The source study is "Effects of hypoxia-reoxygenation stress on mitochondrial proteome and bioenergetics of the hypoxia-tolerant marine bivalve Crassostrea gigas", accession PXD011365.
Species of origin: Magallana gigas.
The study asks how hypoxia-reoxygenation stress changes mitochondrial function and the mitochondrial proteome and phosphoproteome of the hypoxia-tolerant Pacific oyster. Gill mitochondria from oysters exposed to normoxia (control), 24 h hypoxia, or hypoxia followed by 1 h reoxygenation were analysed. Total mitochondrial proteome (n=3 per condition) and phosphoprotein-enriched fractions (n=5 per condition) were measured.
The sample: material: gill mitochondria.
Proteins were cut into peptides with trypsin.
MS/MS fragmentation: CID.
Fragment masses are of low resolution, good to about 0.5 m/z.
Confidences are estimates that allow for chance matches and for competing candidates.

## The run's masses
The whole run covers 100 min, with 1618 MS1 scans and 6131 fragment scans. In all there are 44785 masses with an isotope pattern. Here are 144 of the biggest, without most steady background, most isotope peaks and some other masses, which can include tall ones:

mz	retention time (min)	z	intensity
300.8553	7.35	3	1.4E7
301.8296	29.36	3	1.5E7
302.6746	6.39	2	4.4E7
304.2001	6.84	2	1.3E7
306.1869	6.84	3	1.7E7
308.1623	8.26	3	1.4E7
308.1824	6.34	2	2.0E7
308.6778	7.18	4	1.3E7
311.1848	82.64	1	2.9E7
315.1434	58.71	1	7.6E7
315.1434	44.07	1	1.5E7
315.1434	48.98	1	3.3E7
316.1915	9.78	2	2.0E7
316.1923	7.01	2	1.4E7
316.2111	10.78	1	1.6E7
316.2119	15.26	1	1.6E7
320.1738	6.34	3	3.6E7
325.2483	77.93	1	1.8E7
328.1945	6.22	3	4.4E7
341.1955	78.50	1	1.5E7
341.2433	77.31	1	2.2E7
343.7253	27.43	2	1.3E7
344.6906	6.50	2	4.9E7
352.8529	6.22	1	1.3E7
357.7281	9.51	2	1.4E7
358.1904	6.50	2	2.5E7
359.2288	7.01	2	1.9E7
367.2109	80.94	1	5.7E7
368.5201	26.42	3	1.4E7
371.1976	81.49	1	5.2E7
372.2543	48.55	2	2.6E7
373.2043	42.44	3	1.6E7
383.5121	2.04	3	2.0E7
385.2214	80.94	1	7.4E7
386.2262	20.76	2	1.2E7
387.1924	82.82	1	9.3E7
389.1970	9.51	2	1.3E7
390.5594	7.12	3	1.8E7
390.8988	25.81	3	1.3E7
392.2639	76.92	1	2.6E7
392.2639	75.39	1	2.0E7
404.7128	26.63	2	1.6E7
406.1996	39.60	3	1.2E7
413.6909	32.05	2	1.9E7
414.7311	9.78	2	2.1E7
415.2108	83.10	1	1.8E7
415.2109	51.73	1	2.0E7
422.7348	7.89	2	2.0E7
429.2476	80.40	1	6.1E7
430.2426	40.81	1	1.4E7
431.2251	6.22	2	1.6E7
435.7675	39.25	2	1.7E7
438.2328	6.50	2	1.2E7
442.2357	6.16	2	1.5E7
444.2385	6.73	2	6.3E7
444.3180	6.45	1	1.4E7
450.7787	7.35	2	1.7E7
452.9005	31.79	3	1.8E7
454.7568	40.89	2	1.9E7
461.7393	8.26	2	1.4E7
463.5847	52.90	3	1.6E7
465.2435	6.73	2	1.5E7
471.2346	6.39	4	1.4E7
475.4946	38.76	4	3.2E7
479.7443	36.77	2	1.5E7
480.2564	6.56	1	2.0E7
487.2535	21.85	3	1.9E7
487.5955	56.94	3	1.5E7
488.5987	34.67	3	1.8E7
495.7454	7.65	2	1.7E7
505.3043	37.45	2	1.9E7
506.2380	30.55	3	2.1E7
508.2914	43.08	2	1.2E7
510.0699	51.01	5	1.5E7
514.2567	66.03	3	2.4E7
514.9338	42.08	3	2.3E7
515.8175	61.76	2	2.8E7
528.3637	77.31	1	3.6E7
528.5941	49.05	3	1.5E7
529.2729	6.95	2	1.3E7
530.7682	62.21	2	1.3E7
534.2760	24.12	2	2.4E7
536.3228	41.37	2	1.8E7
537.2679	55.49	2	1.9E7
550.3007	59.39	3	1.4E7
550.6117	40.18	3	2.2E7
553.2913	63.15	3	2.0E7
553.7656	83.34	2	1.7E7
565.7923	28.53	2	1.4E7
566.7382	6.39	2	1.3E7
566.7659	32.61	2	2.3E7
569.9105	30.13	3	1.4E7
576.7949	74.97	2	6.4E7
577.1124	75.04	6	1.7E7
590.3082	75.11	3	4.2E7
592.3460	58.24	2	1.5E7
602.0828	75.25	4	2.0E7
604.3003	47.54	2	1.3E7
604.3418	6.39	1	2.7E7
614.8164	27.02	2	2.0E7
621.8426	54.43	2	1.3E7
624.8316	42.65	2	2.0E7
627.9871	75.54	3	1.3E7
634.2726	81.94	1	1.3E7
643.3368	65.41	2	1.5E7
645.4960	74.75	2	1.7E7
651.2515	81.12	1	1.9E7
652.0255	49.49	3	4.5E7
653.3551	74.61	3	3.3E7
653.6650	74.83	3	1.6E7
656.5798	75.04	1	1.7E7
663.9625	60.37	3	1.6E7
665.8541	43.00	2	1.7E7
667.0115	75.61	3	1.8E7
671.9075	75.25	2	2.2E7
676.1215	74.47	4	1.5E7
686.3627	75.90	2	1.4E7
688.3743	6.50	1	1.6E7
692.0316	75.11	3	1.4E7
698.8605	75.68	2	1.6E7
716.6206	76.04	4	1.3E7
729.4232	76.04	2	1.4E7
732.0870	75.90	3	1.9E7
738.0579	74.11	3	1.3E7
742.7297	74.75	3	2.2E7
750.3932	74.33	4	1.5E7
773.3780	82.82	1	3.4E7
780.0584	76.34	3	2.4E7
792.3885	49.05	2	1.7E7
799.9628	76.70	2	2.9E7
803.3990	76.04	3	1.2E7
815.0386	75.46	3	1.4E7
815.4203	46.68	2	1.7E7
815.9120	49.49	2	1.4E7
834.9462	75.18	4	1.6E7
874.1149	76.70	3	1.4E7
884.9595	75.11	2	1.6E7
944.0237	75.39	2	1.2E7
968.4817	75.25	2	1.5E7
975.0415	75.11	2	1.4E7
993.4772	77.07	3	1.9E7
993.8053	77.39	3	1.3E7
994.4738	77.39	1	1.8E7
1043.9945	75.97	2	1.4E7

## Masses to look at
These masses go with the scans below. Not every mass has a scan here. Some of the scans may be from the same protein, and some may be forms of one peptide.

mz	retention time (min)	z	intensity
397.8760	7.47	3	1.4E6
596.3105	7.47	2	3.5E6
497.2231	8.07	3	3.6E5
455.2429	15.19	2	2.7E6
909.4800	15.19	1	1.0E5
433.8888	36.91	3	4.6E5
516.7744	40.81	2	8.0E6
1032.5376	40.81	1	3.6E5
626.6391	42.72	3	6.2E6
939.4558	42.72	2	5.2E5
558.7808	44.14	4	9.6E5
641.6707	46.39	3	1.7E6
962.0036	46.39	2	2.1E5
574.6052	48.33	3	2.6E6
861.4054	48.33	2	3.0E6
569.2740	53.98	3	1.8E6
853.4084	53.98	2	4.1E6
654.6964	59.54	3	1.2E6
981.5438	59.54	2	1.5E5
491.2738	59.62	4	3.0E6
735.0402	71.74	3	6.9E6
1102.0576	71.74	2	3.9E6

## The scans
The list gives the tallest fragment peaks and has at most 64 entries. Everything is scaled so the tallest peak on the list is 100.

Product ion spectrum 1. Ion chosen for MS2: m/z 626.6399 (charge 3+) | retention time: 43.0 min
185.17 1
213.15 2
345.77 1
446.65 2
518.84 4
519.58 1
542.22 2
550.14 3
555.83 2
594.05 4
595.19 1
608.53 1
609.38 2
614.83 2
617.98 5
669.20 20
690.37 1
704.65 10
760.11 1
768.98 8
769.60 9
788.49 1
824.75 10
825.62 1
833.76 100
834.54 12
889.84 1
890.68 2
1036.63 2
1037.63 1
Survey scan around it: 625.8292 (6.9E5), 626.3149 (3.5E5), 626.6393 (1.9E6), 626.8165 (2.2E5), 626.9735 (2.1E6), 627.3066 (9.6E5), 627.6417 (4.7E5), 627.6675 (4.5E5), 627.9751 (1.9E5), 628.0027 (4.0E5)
Peak annotations:
669.20,y11(2+)
446.65,y11(3+)
704.65,y12(2+) +A
768.98,y13(2+) +E
833.76,y14(2+) +E
594.05,y15(3+) +I
213.15,b2 +VI
550.14,y14-H2O(3+)
824.75,y14-H2O(2+) or y14-NH3(2+)
Candidate peptides:
1. VIEEAPSTFVDPDM(+15.99)RR - 90%

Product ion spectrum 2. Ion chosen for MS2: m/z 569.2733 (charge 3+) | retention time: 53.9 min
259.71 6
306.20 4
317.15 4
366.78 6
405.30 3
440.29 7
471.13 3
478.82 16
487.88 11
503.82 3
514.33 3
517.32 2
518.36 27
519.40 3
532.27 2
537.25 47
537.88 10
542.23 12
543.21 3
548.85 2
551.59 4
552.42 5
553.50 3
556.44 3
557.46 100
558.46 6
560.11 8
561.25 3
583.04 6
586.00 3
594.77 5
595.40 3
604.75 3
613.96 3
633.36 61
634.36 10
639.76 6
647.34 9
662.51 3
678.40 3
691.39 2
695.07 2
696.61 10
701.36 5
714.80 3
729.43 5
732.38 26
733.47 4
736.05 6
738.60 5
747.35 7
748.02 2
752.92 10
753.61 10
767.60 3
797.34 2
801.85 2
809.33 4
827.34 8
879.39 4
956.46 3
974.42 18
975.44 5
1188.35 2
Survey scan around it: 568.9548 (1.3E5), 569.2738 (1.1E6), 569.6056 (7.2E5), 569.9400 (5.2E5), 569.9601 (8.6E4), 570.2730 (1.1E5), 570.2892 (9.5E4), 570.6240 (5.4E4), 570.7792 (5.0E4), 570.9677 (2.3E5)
Peak annotations:
306.20,y2 +MR
518.36,y4 +PD
633.36,y5 +D
732.38,y6 +V
879.39,y7 +F
440.29,y7(2+)
583.04,y10(2+) +PST
747.35,y13(2+) +EEA
542.23,b5
827.34,b8 +PST
974.42,b9 +F
487.88,b9(2+)
537.25,b10(2+) +V
478.82,b9-H2O(2+)
519.40,y4 M+1
543.21,b5 M+1
634.36,y5 M+1
733.47,y6 M+1
975.44,b9 M+1
Candidate peptides:
1. VIEEAPSTFVDPDMR - 99%

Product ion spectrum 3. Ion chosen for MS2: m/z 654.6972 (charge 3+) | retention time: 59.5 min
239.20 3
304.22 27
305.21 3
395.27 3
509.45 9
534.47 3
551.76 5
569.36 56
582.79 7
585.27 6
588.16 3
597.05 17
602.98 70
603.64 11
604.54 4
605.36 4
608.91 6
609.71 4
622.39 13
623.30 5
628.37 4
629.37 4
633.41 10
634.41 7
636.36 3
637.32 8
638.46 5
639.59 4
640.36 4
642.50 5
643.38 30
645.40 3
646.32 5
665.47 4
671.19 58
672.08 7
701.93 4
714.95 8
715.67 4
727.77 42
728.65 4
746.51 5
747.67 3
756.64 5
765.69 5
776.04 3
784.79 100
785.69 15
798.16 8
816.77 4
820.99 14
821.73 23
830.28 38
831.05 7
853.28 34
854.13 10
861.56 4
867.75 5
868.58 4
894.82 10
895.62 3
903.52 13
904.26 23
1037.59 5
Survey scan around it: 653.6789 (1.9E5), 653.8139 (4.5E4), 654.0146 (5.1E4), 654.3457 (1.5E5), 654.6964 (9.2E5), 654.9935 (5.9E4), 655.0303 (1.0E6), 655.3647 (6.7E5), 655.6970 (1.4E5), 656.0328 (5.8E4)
Peak annotations:
304.22,y2 +ER
534.47,y4 +TE
633.41,y5 +V
746.51,y6 +I
861.56,y7 +D
671.19,y11(2+)
727.77,y12(2+) +I
784.79,y13(2+) +N
853.28,y14(2+) +H
569.36,y14(3+)
903.52,y15(2+) +T
602.98,y15(3+)
395.27,b4
608.91,b11(2+)
665.47,b12(2+) +I
714.95,b13(2+) +V
765.69,b14(2+) +T
830.28,b15(2+) +E
820.99,b15-H2O(2+)
509.45,y8(2+) or b5
597.05,b16(3+) or y15-H2O(3+)
622.39,b6 or y10(2+)
894.82,b16(2+) or y15-H2O(2+)
747.67,y6 M+1
Candidate peptides:
1. GVTHNIPLLRDIVTEER - 99%

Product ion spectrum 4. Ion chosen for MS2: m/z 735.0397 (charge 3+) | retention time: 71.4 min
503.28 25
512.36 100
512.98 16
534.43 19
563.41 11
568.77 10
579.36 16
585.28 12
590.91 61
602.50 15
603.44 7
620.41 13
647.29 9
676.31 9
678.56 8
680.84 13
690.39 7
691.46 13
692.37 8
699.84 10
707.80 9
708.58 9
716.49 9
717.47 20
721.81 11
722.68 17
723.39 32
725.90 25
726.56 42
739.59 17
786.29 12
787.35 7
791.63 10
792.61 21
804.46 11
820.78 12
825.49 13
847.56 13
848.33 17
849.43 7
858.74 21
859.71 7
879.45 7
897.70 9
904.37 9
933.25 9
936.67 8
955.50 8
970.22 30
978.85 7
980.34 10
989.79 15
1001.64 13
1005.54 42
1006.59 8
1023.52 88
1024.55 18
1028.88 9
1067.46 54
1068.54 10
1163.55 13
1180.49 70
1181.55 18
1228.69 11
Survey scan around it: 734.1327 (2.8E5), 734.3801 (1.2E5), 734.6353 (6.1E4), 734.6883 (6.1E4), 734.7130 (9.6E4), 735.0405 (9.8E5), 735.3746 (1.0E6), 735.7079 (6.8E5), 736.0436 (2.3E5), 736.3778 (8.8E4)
Peak annotations:
563.41,y5
726.56,y6 +Y
825.49,y7 +V
1023.52,y9 +PT
512.36,y9(2+)
568.77,y10(2+) +L
978.85,y18(2+)
602.50,b6
904.37,b9 +STN
1067.46,b10 +Y
534.43,b10(2+)
1180.49,b11 +L
590.91,b11(2+)
739.59,b14(2+) +PTV
955.50,b18(2+)
585.28,b6-NH3
1028.88,y19(2+) or b19(2+)
603.44,b6 M+1
1024.55,y9 M+1
1068.54,b10 M+1
1181.55,b11 M+1
Candidate peptides:
1. FVAGNISTNYLPTVYPDGFK - 99%

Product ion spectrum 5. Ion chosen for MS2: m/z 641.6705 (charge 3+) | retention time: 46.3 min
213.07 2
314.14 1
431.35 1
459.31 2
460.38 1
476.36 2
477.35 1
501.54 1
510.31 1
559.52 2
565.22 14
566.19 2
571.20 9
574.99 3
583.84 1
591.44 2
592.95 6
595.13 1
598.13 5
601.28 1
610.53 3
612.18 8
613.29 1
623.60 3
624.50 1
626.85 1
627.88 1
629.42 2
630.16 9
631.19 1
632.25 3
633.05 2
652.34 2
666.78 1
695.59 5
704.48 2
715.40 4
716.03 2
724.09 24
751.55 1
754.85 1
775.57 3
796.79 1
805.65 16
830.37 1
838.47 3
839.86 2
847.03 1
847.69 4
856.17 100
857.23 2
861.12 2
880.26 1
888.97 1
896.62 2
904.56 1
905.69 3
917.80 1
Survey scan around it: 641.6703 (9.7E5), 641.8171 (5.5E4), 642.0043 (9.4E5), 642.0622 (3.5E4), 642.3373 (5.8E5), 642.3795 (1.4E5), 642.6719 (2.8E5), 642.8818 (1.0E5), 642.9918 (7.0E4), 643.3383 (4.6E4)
Peak annotations:
476.36,y4
704.48,y6 +LD
775.57,y7 +A
695.59,y12(2+)
724.09,y13(2+) +G
805.65,y14(2+) +Y
856.17,y15(2+) +T
571.20,y15(3+)
905.69,y16(2+) +V
213.07,b2 +LV
574.99,b10(2+)
610.53,b11(2+) +A
565.22,y15-H2O(3+)
Candidate peptides:
1. LVTYGSNRQEALDVMVK - 99%

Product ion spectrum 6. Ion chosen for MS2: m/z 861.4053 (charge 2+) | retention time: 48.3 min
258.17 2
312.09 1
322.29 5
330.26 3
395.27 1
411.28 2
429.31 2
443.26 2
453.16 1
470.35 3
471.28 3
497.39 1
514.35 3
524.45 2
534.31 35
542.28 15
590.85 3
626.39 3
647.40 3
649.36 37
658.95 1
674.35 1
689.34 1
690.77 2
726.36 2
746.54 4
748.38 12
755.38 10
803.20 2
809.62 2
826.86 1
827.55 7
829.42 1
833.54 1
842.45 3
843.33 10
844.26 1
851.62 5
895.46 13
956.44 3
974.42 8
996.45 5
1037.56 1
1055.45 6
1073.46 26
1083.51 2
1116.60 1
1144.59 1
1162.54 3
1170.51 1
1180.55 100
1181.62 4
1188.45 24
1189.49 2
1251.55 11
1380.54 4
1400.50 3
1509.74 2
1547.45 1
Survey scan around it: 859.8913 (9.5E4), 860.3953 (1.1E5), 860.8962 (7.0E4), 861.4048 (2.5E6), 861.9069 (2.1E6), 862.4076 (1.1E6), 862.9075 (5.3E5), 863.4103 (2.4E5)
Relative to scan 2, this peptide measures about 16.00 Da heavier. The peaks in common include scan 2's b5, b8 and b9. Moved by the same mass: that scan's y2 to 322.29, y4 to 534.31, y5 to 649.36, y6 to 748.38, y7 to 895.46.
Peak annotations:
322.29,y2 +M(+15.99)R
534.31,y4 +PD
649.36,y5 +D
748.38,y6 +V
895.46,y7 +F
996.45,y8 +T
1083.51,y9 +S
1180.55,y10 +P
590.85,y10(2+)
1251.55,y11 +A
626.39,y11(2+)
1380.54,y12 +E
690.77,y12(2+)
755.38,y13(2+) +E
542.28,b5
726.36,b7 +PS
827.55,b8 +T
974.42,b9 +F
1073.46,b10 +V
1188.45,b11 +D
1400.50,b13 +PD
1162.54,y10-H2O
746.54,y13-H2O(2+)
956.44,b9-H2O
1055.45,b10-H2O
514.35,a5
1181.62,y10 M+1
1189.49,b11 M+1
Candidate peptides:
1. VIEEAPSTFVDPDM(+15.99)R - 99%

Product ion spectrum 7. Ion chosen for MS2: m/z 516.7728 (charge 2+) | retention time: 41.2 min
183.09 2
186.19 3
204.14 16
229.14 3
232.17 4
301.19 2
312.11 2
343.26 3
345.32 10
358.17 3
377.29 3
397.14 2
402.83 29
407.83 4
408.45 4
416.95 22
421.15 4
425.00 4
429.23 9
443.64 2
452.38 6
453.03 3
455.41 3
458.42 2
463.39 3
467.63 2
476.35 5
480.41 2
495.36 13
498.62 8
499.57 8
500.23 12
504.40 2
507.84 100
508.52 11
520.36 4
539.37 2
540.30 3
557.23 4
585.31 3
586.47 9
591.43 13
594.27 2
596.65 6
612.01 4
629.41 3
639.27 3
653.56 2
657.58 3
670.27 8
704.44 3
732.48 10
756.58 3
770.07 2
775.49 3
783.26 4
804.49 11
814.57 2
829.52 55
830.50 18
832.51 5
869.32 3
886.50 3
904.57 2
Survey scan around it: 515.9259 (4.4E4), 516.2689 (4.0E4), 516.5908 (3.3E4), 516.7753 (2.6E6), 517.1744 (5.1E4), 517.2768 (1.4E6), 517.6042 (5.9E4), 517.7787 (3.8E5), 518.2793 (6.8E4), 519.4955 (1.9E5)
Relative to scan 5, the neutral mass is about 890.46 Da lighter. Recurring here: that scan's y4, y6 and y7.
Peak annotations:
377.29,y3 +MVK
476.35,y4 +V
591.43,y5 +D
704.44,y6 +L
775.49,y7 +A
904.57,y8 +E
557.23,b5
229.14,y2-NH3
312.11,b3-NH3
539.37,b5-H2O
540.30,b5-NH3
639.27,b6-NH3
869.32,b8-NH3
301.19,a3
507.84,precursor-H2O(2+)
Candidate peptides:
1. QEALDVMVK - 99%

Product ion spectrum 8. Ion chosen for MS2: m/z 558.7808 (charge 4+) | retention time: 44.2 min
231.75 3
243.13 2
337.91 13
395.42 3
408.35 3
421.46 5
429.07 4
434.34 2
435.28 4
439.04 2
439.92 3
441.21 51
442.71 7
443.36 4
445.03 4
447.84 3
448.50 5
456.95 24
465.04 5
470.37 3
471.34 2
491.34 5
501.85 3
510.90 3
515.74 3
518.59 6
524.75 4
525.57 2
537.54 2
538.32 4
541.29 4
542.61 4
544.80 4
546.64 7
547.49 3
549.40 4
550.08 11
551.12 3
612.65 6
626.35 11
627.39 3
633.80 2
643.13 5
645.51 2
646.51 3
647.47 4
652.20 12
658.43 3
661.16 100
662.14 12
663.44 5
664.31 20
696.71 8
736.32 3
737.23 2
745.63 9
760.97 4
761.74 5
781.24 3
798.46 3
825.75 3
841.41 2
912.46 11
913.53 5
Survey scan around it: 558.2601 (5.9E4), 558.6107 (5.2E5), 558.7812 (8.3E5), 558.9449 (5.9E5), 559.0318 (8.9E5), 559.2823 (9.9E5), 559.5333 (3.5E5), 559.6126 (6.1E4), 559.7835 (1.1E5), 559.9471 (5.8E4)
Peak annotations:
337.91,y5(2+)
661.16,y11(2+)
441.21,y11(3+)
243.13,b2 +NQ
470.37,b4 +KV
841.41,b7 +IEE
912.46,b8 +A
456.95,b8(2+)
652.20,y11-H2O(2+) or y11-NH3(2+)
913.53,b8 M+1
Candidate peptides:
1. NQKVIEEAPSTFVDPDMRR - 99%

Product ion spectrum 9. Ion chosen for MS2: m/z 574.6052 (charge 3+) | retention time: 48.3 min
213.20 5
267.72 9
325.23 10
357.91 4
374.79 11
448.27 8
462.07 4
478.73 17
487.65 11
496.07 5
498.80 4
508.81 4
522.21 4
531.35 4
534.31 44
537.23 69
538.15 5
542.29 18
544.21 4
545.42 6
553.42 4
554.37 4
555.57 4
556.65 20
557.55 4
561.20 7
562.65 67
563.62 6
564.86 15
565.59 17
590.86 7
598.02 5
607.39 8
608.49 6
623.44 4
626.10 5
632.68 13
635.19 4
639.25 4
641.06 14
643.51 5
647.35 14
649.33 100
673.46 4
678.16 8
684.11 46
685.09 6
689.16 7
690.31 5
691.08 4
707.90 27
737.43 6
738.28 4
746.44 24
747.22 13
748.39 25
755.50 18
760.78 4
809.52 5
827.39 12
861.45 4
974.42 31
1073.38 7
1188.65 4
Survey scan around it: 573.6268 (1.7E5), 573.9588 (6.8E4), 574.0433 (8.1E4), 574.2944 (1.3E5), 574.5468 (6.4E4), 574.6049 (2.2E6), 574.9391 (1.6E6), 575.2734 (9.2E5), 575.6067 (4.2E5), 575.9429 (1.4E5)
Same neutral mass as scan 6, in a different charge state and at about the same time. Recurring here: that scan's b8, b9, b11, y4, y5, y6, y10(2+) and y13(2+).
Peak annotations:
534.31,y4
267.72,y4(2+)
649.33,y5 +D
748.39,y6 +V
374.79,y6(2+)
448.27,y7(2+) +F
498.80,y8(2+) +T
590.86,y10(2+) +PS
755.50,y13(2+) +EEA
213.20,b2 +VI
639.25,b6
827.39,b8 +ST
974.42,b9 +F
487.65,b9(2+)
537.23,b10(2+) +V
1188.65,b11 +D
643.51,b12(2+) +P
746.44,y13-H2O(2+)
809.52,b8-H2O
478.73,b9-H2O(2+)
325.23,y5(2+) or b3-NH3
542.29,b5 or y9(2+)
Candidate peptides:
1. VIEEAPSTFVDPDM(+15.99)R - 99%

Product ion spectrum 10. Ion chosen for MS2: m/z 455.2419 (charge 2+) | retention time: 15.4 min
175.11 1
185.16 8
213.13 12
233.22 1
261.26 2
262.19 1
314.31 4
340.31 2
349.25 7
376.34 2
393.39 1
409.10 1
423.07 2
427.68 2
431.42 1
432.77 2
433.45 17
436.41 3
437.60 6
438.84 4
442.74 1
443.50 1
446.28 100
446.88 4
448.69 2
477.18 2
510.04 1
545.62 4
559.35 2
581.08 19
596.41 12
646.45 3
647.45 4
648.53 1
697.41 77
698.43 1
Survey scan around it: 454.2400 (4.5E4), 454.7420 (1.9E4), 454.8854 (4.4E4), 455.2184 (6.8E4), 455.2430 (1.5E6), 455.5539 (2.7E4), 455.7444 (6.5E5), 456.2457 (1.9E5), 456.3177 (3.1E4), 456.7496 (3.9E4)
Peak annotations:
433.45,y4
596.41,y5 +Y
697.41,y6 +T
349.25,y6(2+)
213.13,b2 +LV
314.31,b3 +T
185.16,a2
446.28,precursor-H2O(2+)
698.43,y6 M+1
Candidate peptides:
1. LVTYGSNR - 99%

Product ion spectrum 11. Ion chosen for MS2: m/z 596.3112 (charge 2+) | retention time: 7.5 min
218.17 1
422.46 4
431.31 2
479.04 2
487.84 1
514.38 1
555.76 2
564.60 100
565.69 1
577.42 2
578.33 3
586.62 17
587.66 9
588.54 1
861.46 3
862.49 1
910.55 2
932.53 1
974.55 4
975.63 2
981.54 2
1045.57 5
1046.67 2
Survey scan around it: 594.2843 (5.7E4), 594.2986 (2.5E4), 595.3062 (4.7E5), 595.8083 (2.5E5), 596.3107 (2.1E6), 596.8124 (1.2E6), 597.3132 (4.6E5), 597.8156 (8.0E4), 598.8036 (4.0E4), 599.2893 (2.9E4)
Peak annotations:
218.17,y2 +AK
861.46,b8
974.55,b9 +L
1045.57,b10 +A
422.46,b8-H2O(2+)
862.49,b8 M+1
975.63,b9 M+1
1046.67,b10 M+1
Candidate peptides:
1. RM(+15.99)GEQATALAK - 90%

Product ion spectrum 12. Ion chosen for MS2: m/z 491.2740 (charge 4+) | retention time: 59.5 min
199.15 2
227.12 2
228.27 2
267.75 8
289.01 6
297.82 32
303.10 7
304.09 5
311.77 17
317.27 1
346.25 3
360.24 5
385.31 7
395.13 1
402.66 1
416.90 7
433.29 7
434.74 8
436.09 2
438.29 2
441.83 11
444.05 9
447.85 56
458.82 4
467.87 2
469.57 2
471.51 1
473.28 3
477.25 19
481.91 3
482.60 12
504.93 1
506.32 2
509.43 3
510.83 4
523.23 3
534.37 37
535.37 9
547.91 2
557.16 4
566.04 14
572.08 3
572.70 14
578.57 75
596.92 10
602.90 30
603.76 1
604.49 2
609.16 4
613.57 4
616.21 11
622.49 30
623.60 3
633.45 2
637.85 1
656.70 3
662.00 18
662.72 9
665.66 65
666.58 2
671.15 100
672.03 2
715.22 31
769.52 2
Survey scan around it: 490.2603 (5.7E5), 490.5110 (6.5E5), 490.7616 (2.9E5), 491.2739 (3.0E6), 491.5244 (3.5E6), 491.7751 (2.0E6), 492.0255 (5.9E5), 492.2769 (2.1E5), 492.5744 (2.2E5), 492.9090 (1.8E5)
The same neutral mass as scan 3, in a different charge state and at about the same time. The peaks in common include that scan's b11(2+), b12(2+), b13(2+), y4, y11(2+) and y15(3+).
Peak annotations:
433.29,y3 +EER
534.37,y4 +T
267.75,y4(2+)
566.04,y9(2+)
671.15,y11(2+) +PL
447.85,y11(3+)
602.90,y15(3+)
311.77,b6(2+)
416.90,b8(2+) +PL
609.16,b11(2+) +LRD
665.66,b12(2+) +I
444.05,b12(3+)
715.22,b13(2+) +V
477.25,b13(3+)
662.00,y11-H2O(2+)
596.92,b16(3+) or y15-H2O(3+)
622.49,b6 or y10(2+)
535.37,y4 M+1
Candidate peptides:
1. GVTHNIPLLRDIVTEER - 99%

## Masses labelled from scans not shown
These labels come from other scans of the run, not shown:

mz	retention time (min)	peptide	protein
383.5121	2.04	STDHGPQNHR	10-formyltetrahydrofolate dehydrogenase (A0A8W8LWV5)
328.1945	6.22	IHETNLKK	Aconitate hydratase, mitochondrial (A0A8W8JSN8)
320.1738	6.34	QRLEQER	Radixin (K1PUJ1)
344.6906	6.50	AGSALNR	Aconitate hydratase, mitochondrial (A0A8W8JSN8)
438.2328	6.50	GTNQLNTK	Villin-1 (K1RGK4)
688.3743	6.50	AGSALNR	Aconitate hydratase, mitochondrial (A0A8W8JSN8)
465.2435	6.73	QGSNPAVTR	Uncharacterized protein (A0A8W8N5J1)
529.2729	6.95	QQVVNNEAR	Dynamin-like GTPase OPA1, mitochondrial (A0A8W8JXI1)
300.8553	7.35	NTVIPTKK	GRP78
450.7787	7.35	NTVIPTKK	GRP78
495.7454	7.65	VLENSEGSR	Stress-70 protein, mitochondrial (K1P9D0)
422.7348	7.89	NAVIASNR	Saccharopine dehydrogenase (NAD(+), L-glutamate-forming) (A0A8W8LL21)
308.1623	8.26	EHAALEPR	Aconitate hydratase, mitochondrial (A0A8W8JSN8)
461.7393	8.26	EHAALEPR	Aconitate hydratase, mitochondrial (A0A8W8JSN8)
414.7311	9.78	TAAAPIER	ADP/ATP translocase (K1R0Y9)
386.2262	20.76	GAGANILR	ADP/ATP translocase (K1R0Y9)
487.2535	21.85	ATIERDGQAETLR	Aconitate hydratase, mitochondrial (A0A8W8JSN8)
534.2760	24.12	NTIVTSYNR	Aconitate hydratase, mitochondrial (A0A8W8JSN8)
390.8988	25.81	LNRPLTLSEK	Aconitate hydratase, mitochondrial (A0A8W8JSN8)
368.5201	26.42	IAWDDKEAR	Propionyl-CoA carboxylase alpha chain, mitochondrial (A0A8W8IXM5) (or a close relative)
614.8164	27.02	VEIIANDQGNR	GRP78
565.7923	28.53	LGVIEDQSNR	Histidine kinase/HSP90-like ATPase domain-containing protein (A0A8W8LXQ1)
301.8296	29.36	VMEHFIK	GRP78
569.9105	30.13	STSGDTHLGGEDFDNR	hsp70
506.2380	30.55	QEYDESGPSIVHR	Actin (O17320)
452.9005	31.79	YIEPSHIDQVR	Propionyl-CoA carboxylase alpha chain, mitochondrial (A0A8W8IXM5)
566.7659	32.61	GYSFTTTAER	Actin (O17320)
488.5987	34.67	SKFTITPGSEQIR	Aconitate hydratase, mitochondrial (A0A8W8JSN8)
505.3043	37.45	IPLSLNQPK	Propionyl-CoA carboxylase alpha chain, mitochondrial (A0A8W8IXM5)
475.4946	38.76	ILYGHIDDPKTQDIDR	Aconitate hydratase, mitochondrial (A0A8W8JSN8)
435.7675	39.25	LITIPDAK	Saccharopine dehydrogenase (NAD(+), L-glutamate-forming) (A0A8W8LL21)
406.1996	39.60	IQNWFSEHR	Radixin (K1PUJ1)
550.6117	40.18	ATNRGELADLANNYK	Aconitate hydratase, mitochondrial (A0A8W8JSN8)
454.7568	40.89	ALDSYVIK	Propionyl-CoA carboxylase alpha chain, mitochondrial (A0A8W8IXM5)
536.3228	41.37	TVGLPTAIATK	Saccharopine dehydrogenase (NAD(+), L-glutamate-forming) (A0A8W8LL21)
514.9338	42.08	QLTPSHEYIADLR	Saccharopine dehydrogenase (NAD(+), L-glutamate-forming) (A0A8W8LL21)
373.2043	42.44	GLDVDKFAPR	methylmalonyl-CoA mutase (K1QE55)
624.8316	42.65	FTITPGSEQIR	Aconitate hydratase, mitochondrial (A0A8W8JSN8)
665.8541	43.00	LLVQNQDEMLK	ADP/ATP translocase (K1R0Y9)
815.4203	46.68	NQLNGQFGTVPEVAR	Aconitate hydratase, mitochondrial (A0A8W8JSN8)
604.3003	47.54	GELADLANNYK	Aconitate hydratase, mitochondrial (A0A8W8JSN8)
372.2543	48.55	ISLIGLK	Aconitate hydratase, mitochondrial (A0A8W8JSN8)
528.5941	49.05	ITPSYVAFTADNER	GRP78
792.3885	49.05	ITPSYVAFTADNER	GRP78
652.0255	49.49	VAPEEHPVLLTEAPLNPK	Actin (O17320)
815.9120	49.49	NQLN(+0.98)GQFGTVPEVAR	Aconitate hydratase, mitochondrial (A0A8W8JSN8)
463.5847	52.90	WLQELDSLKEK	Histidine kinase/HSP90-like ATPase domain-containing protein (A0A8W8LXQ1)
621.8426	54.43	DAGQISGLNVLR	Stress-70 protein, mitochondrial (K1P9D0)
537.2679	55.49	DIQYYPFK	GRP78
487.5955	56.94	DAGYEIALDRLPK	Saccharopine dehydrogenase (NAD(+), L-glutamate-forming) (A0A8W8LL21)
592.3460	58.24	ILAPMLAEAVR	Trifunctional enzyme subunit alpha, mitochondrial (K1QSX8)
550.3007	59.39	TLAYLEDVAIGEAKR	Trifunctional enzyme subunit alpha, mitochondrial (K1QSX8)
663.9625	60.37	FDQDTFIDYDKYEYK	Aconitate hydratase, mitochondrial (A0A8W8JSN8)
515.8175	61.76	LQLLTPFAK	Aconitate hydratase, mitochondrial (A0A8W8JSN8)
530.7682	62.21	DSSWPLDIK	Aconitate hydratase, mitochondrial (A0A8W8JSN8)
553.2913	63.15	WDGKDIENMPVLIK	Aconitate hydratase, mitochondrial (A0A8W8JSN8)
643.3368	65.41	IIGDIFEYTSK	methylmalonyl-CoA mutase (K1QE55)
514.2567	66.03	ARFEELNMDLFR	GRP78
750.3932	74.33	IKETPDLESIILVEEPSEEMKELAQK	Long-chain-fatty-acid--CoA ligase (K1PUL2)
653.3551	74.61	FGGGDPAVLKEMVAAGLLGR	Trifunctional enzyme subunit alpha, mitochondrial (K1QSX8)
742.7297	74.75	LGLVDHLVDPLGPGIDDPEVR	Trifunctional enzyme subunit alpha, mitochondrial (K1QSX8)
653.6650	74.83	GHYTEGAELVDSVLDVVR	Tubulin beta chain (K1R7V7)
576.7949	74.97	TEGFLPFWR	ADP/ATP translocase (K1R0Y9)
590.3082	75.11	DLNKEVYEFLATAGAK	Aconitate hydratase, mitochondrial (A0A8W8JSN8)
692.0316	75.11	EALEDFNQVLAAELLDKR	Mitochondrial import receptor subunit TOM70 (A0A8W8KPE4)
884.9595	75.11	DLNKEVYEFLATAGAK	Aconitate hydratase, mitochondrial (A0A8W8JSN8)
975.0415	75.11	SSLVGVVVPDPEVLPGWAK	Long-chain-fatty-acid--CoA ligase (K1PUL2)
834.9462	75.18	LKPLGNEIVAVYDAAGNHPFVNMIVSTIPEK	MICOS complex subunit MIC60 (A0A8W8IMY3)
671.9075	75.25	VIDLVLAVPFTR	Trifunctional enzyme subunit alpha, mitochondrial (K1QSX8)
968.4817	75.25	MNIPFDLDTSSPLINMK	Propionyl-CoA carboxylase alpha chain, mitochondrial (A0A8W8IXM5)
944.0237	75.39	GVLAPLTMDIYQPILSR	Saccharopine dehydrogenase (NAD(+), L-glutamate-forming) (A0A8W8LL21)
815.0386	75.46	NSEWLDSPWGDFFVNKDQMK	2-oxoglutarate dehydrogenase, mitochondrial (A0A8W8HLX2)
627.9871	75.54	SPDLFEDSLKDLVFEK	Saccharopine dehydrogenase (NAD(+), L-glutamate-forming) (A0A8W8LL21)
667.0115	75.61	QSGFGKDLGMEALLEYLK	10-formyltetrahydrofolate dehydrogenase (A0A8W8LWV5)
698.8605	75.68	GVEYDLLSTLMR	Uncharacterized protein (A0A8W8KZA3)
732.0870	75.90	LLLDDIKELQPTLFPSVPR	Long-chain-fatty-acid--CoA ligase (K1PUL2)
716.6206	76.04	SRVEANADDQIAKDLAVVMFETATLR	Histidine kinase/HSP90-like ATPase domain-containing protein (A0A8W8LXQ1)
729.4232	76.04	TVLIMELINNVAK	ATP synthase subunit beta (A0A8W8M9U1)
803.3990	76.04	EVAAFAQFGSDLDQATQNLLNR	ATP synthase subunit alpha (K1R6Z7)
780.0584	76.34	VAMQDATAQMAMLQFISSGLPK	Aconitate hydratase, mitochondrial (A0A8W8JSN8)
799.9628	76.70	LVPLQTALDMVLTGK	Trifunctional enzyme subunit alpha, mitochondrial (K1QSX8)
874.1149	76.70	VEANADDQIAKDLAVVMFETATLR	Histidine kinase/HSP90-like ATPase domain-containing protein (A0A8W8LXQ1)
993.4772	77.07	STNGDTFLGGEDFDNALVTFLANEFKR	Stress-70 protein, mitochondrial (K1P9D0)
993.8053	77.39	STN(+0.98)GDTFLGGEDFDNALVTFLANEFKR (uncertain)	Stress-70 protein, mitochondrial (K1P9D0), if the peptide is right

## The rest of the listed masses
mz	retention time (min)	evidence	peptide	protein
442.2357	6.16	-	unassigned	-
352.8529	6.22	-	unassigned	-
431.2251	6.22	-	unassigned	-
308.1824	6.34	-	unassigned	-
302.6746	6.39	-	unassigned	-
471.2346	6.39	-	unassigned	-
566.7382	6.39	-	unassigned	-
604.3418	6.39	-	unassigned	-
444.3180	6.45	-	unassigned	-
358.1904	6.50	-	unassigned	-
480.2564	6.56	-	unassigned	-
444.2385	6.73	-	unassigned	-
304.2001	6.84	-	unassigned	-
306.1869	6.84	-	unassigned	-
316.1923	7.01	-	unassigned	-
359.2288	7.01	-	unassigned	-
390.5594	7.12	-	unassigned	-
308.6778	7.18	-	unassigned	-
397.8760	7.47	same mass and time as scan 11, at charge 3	RM(+15.99)GEQATALAK	Propionyl-CoA carboxylase alpha chain, mitochondrial (A0A8W8IXM5)
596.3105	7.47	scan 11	RM(+15.99)GEQATALAK	Propionyl-CoA carboxylase alpha chain, mitochondrial (A0A8W8IXM5)
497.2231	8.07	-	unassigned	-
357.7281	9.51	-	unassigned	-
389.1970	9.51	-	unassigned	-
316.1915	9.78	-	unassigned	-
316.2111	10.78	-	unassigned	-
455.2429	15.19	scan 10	LVTYGSNR	Propionyl-CoA carboxylase alpha chain, mitochondrial (A0A8W8IXM5)
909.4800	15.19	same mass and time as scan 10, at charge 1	LVTYGSNR	Propionyl-CoA carboxylase alpha chain, mitochondrial (A0A8W8IXM5)
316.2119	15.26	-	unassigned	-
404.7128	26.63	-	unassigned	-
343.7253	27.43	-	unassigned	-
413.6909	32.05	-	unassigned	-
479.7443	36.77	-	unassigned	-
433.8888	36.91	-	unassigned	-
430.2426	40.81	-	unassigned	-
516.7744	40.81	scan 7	QEALDVMVK	Propionyl-CoA carboxylase alpha chain, mitochondrial (A0A8W8IXM5)
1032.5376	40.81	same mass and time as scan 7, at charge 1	QEALDVMVK	Propionyl-CoA carboxylase alpha chain, mitochondrial (A0A8W8IXM5)
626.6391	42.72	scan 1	VIEEAPSTFVDPDM(+15.99)RR	Propionyl-CoA carboxylase alpha chain, mitochondrial (A0A8W8IXM5)
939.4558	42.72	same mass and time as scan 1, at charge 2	VIEEAPSTFVDPDM(+15.99)RR	Propionyl-CoA carboxylase alpha chain, mitochondrial (A0A8W8IXM5)
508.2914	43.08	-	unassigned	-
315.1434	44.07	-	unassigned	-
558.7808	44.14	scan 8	NQKVIEEAPSTFVDPDMRR	Propionyl-CoA carboxylase alpha chain, mitochondrial (A0A8W8IXM5)
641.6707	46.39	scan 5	LVTYGSNRQEALDVMVK	Propionyl-CoA carboxylase alpha chain, mitochondrial (A0A8W8IXM5)
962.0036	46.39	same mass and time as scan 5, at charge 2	LVTYGSNRQEALDVMVK	Propionyl-CoA carboxylase alpha chain, mitochondrial (A0A8W8IXM5)
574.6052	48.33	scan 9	VIEEAPSTFVDPDM(+15.99)R	Propionyl-CoA carboxylase alpha chain, mitochondrial (A0A8W8IXM5)
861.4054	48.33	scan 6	VIEEAPSTFVDPDM(+15.99)R	Propionyl-CoA carboxylase alpha chain, mitochondrial (A0A8W8IXM5)
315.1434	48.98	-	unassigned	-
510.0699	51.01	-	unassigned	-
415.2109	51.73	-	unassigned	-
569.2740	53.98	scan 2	VIEEAPSTFVDPDMR	Propionyl-CoA carboxylase alpha chain, mitochondrial (A0A8W8IXM5)
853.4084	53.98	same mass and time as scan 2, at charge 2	VIEEAPSTFVDPDMR	Propionyl-CoA carboxylase alpha chain, mitochondrial (A0A8W8IXM5)
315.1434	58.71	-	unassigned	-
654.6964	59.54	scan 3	GVTHNIPLLRDIVTEER	Propionyl-CoA carboxylase alpha chain, mitochondrial (A0A8W8IXM5)
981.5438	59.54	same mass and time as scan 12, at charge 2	GVTHNIPLLRDIVTEER	Propionyl-CoA carboxylase alpha chain, mitochondrial (A0A8W8IXM5)
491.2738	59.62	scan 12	GVTHNIPLLRDIVTEER	Propionyl-CoA carboxylase alpha chain, mitochondrial (A0A8W8IXM5)
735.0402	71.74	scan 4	FVAGNISTNYLPTVYPDGFK	Propionyl-CoA carboxylase alpha chain, mitochondrial (A0A8W8IXM5)
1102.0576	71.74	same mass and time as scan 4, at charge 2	FVAGNISTNYLPTVYPDGFK	Propionyl-CoA carboxylase alpha chain, mitochondrial (A0A8W8IXM5)
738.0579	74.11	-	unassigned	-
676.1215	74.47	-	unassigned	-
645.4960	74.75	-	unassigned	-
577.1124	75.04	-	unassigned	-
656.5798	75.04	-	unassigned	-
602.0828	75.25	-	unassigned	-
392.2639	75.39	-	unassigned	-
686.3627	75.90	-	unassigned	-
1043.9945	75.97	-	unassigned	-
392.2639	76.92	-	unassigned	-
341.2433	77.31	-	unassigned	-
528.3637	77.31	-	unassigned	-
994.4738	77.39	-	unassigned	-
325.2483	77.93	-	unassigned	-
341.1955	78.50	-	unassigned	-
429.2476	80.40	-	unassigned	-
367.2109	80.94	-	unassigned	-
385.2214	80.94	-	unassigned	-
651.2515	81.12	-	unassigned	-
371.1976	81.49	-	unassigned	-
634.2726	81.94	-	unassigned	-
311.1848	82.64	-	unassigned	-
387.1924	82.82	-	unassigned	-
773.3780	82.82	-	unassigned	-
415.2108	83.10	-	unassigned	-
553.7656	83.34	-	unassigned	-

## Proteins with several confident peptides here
- Scans 1, 2, 3, 4, 5, 6, 7, 8, 9, 10, 11 and 12: 9 peptides of Propionyl-CoA carboxylase alpha chain, mitochondrial (A0A8W8IXM5, Magallana gigas). These scans cover residues 289-318, 445-461 and 470-506 of its 721 residues.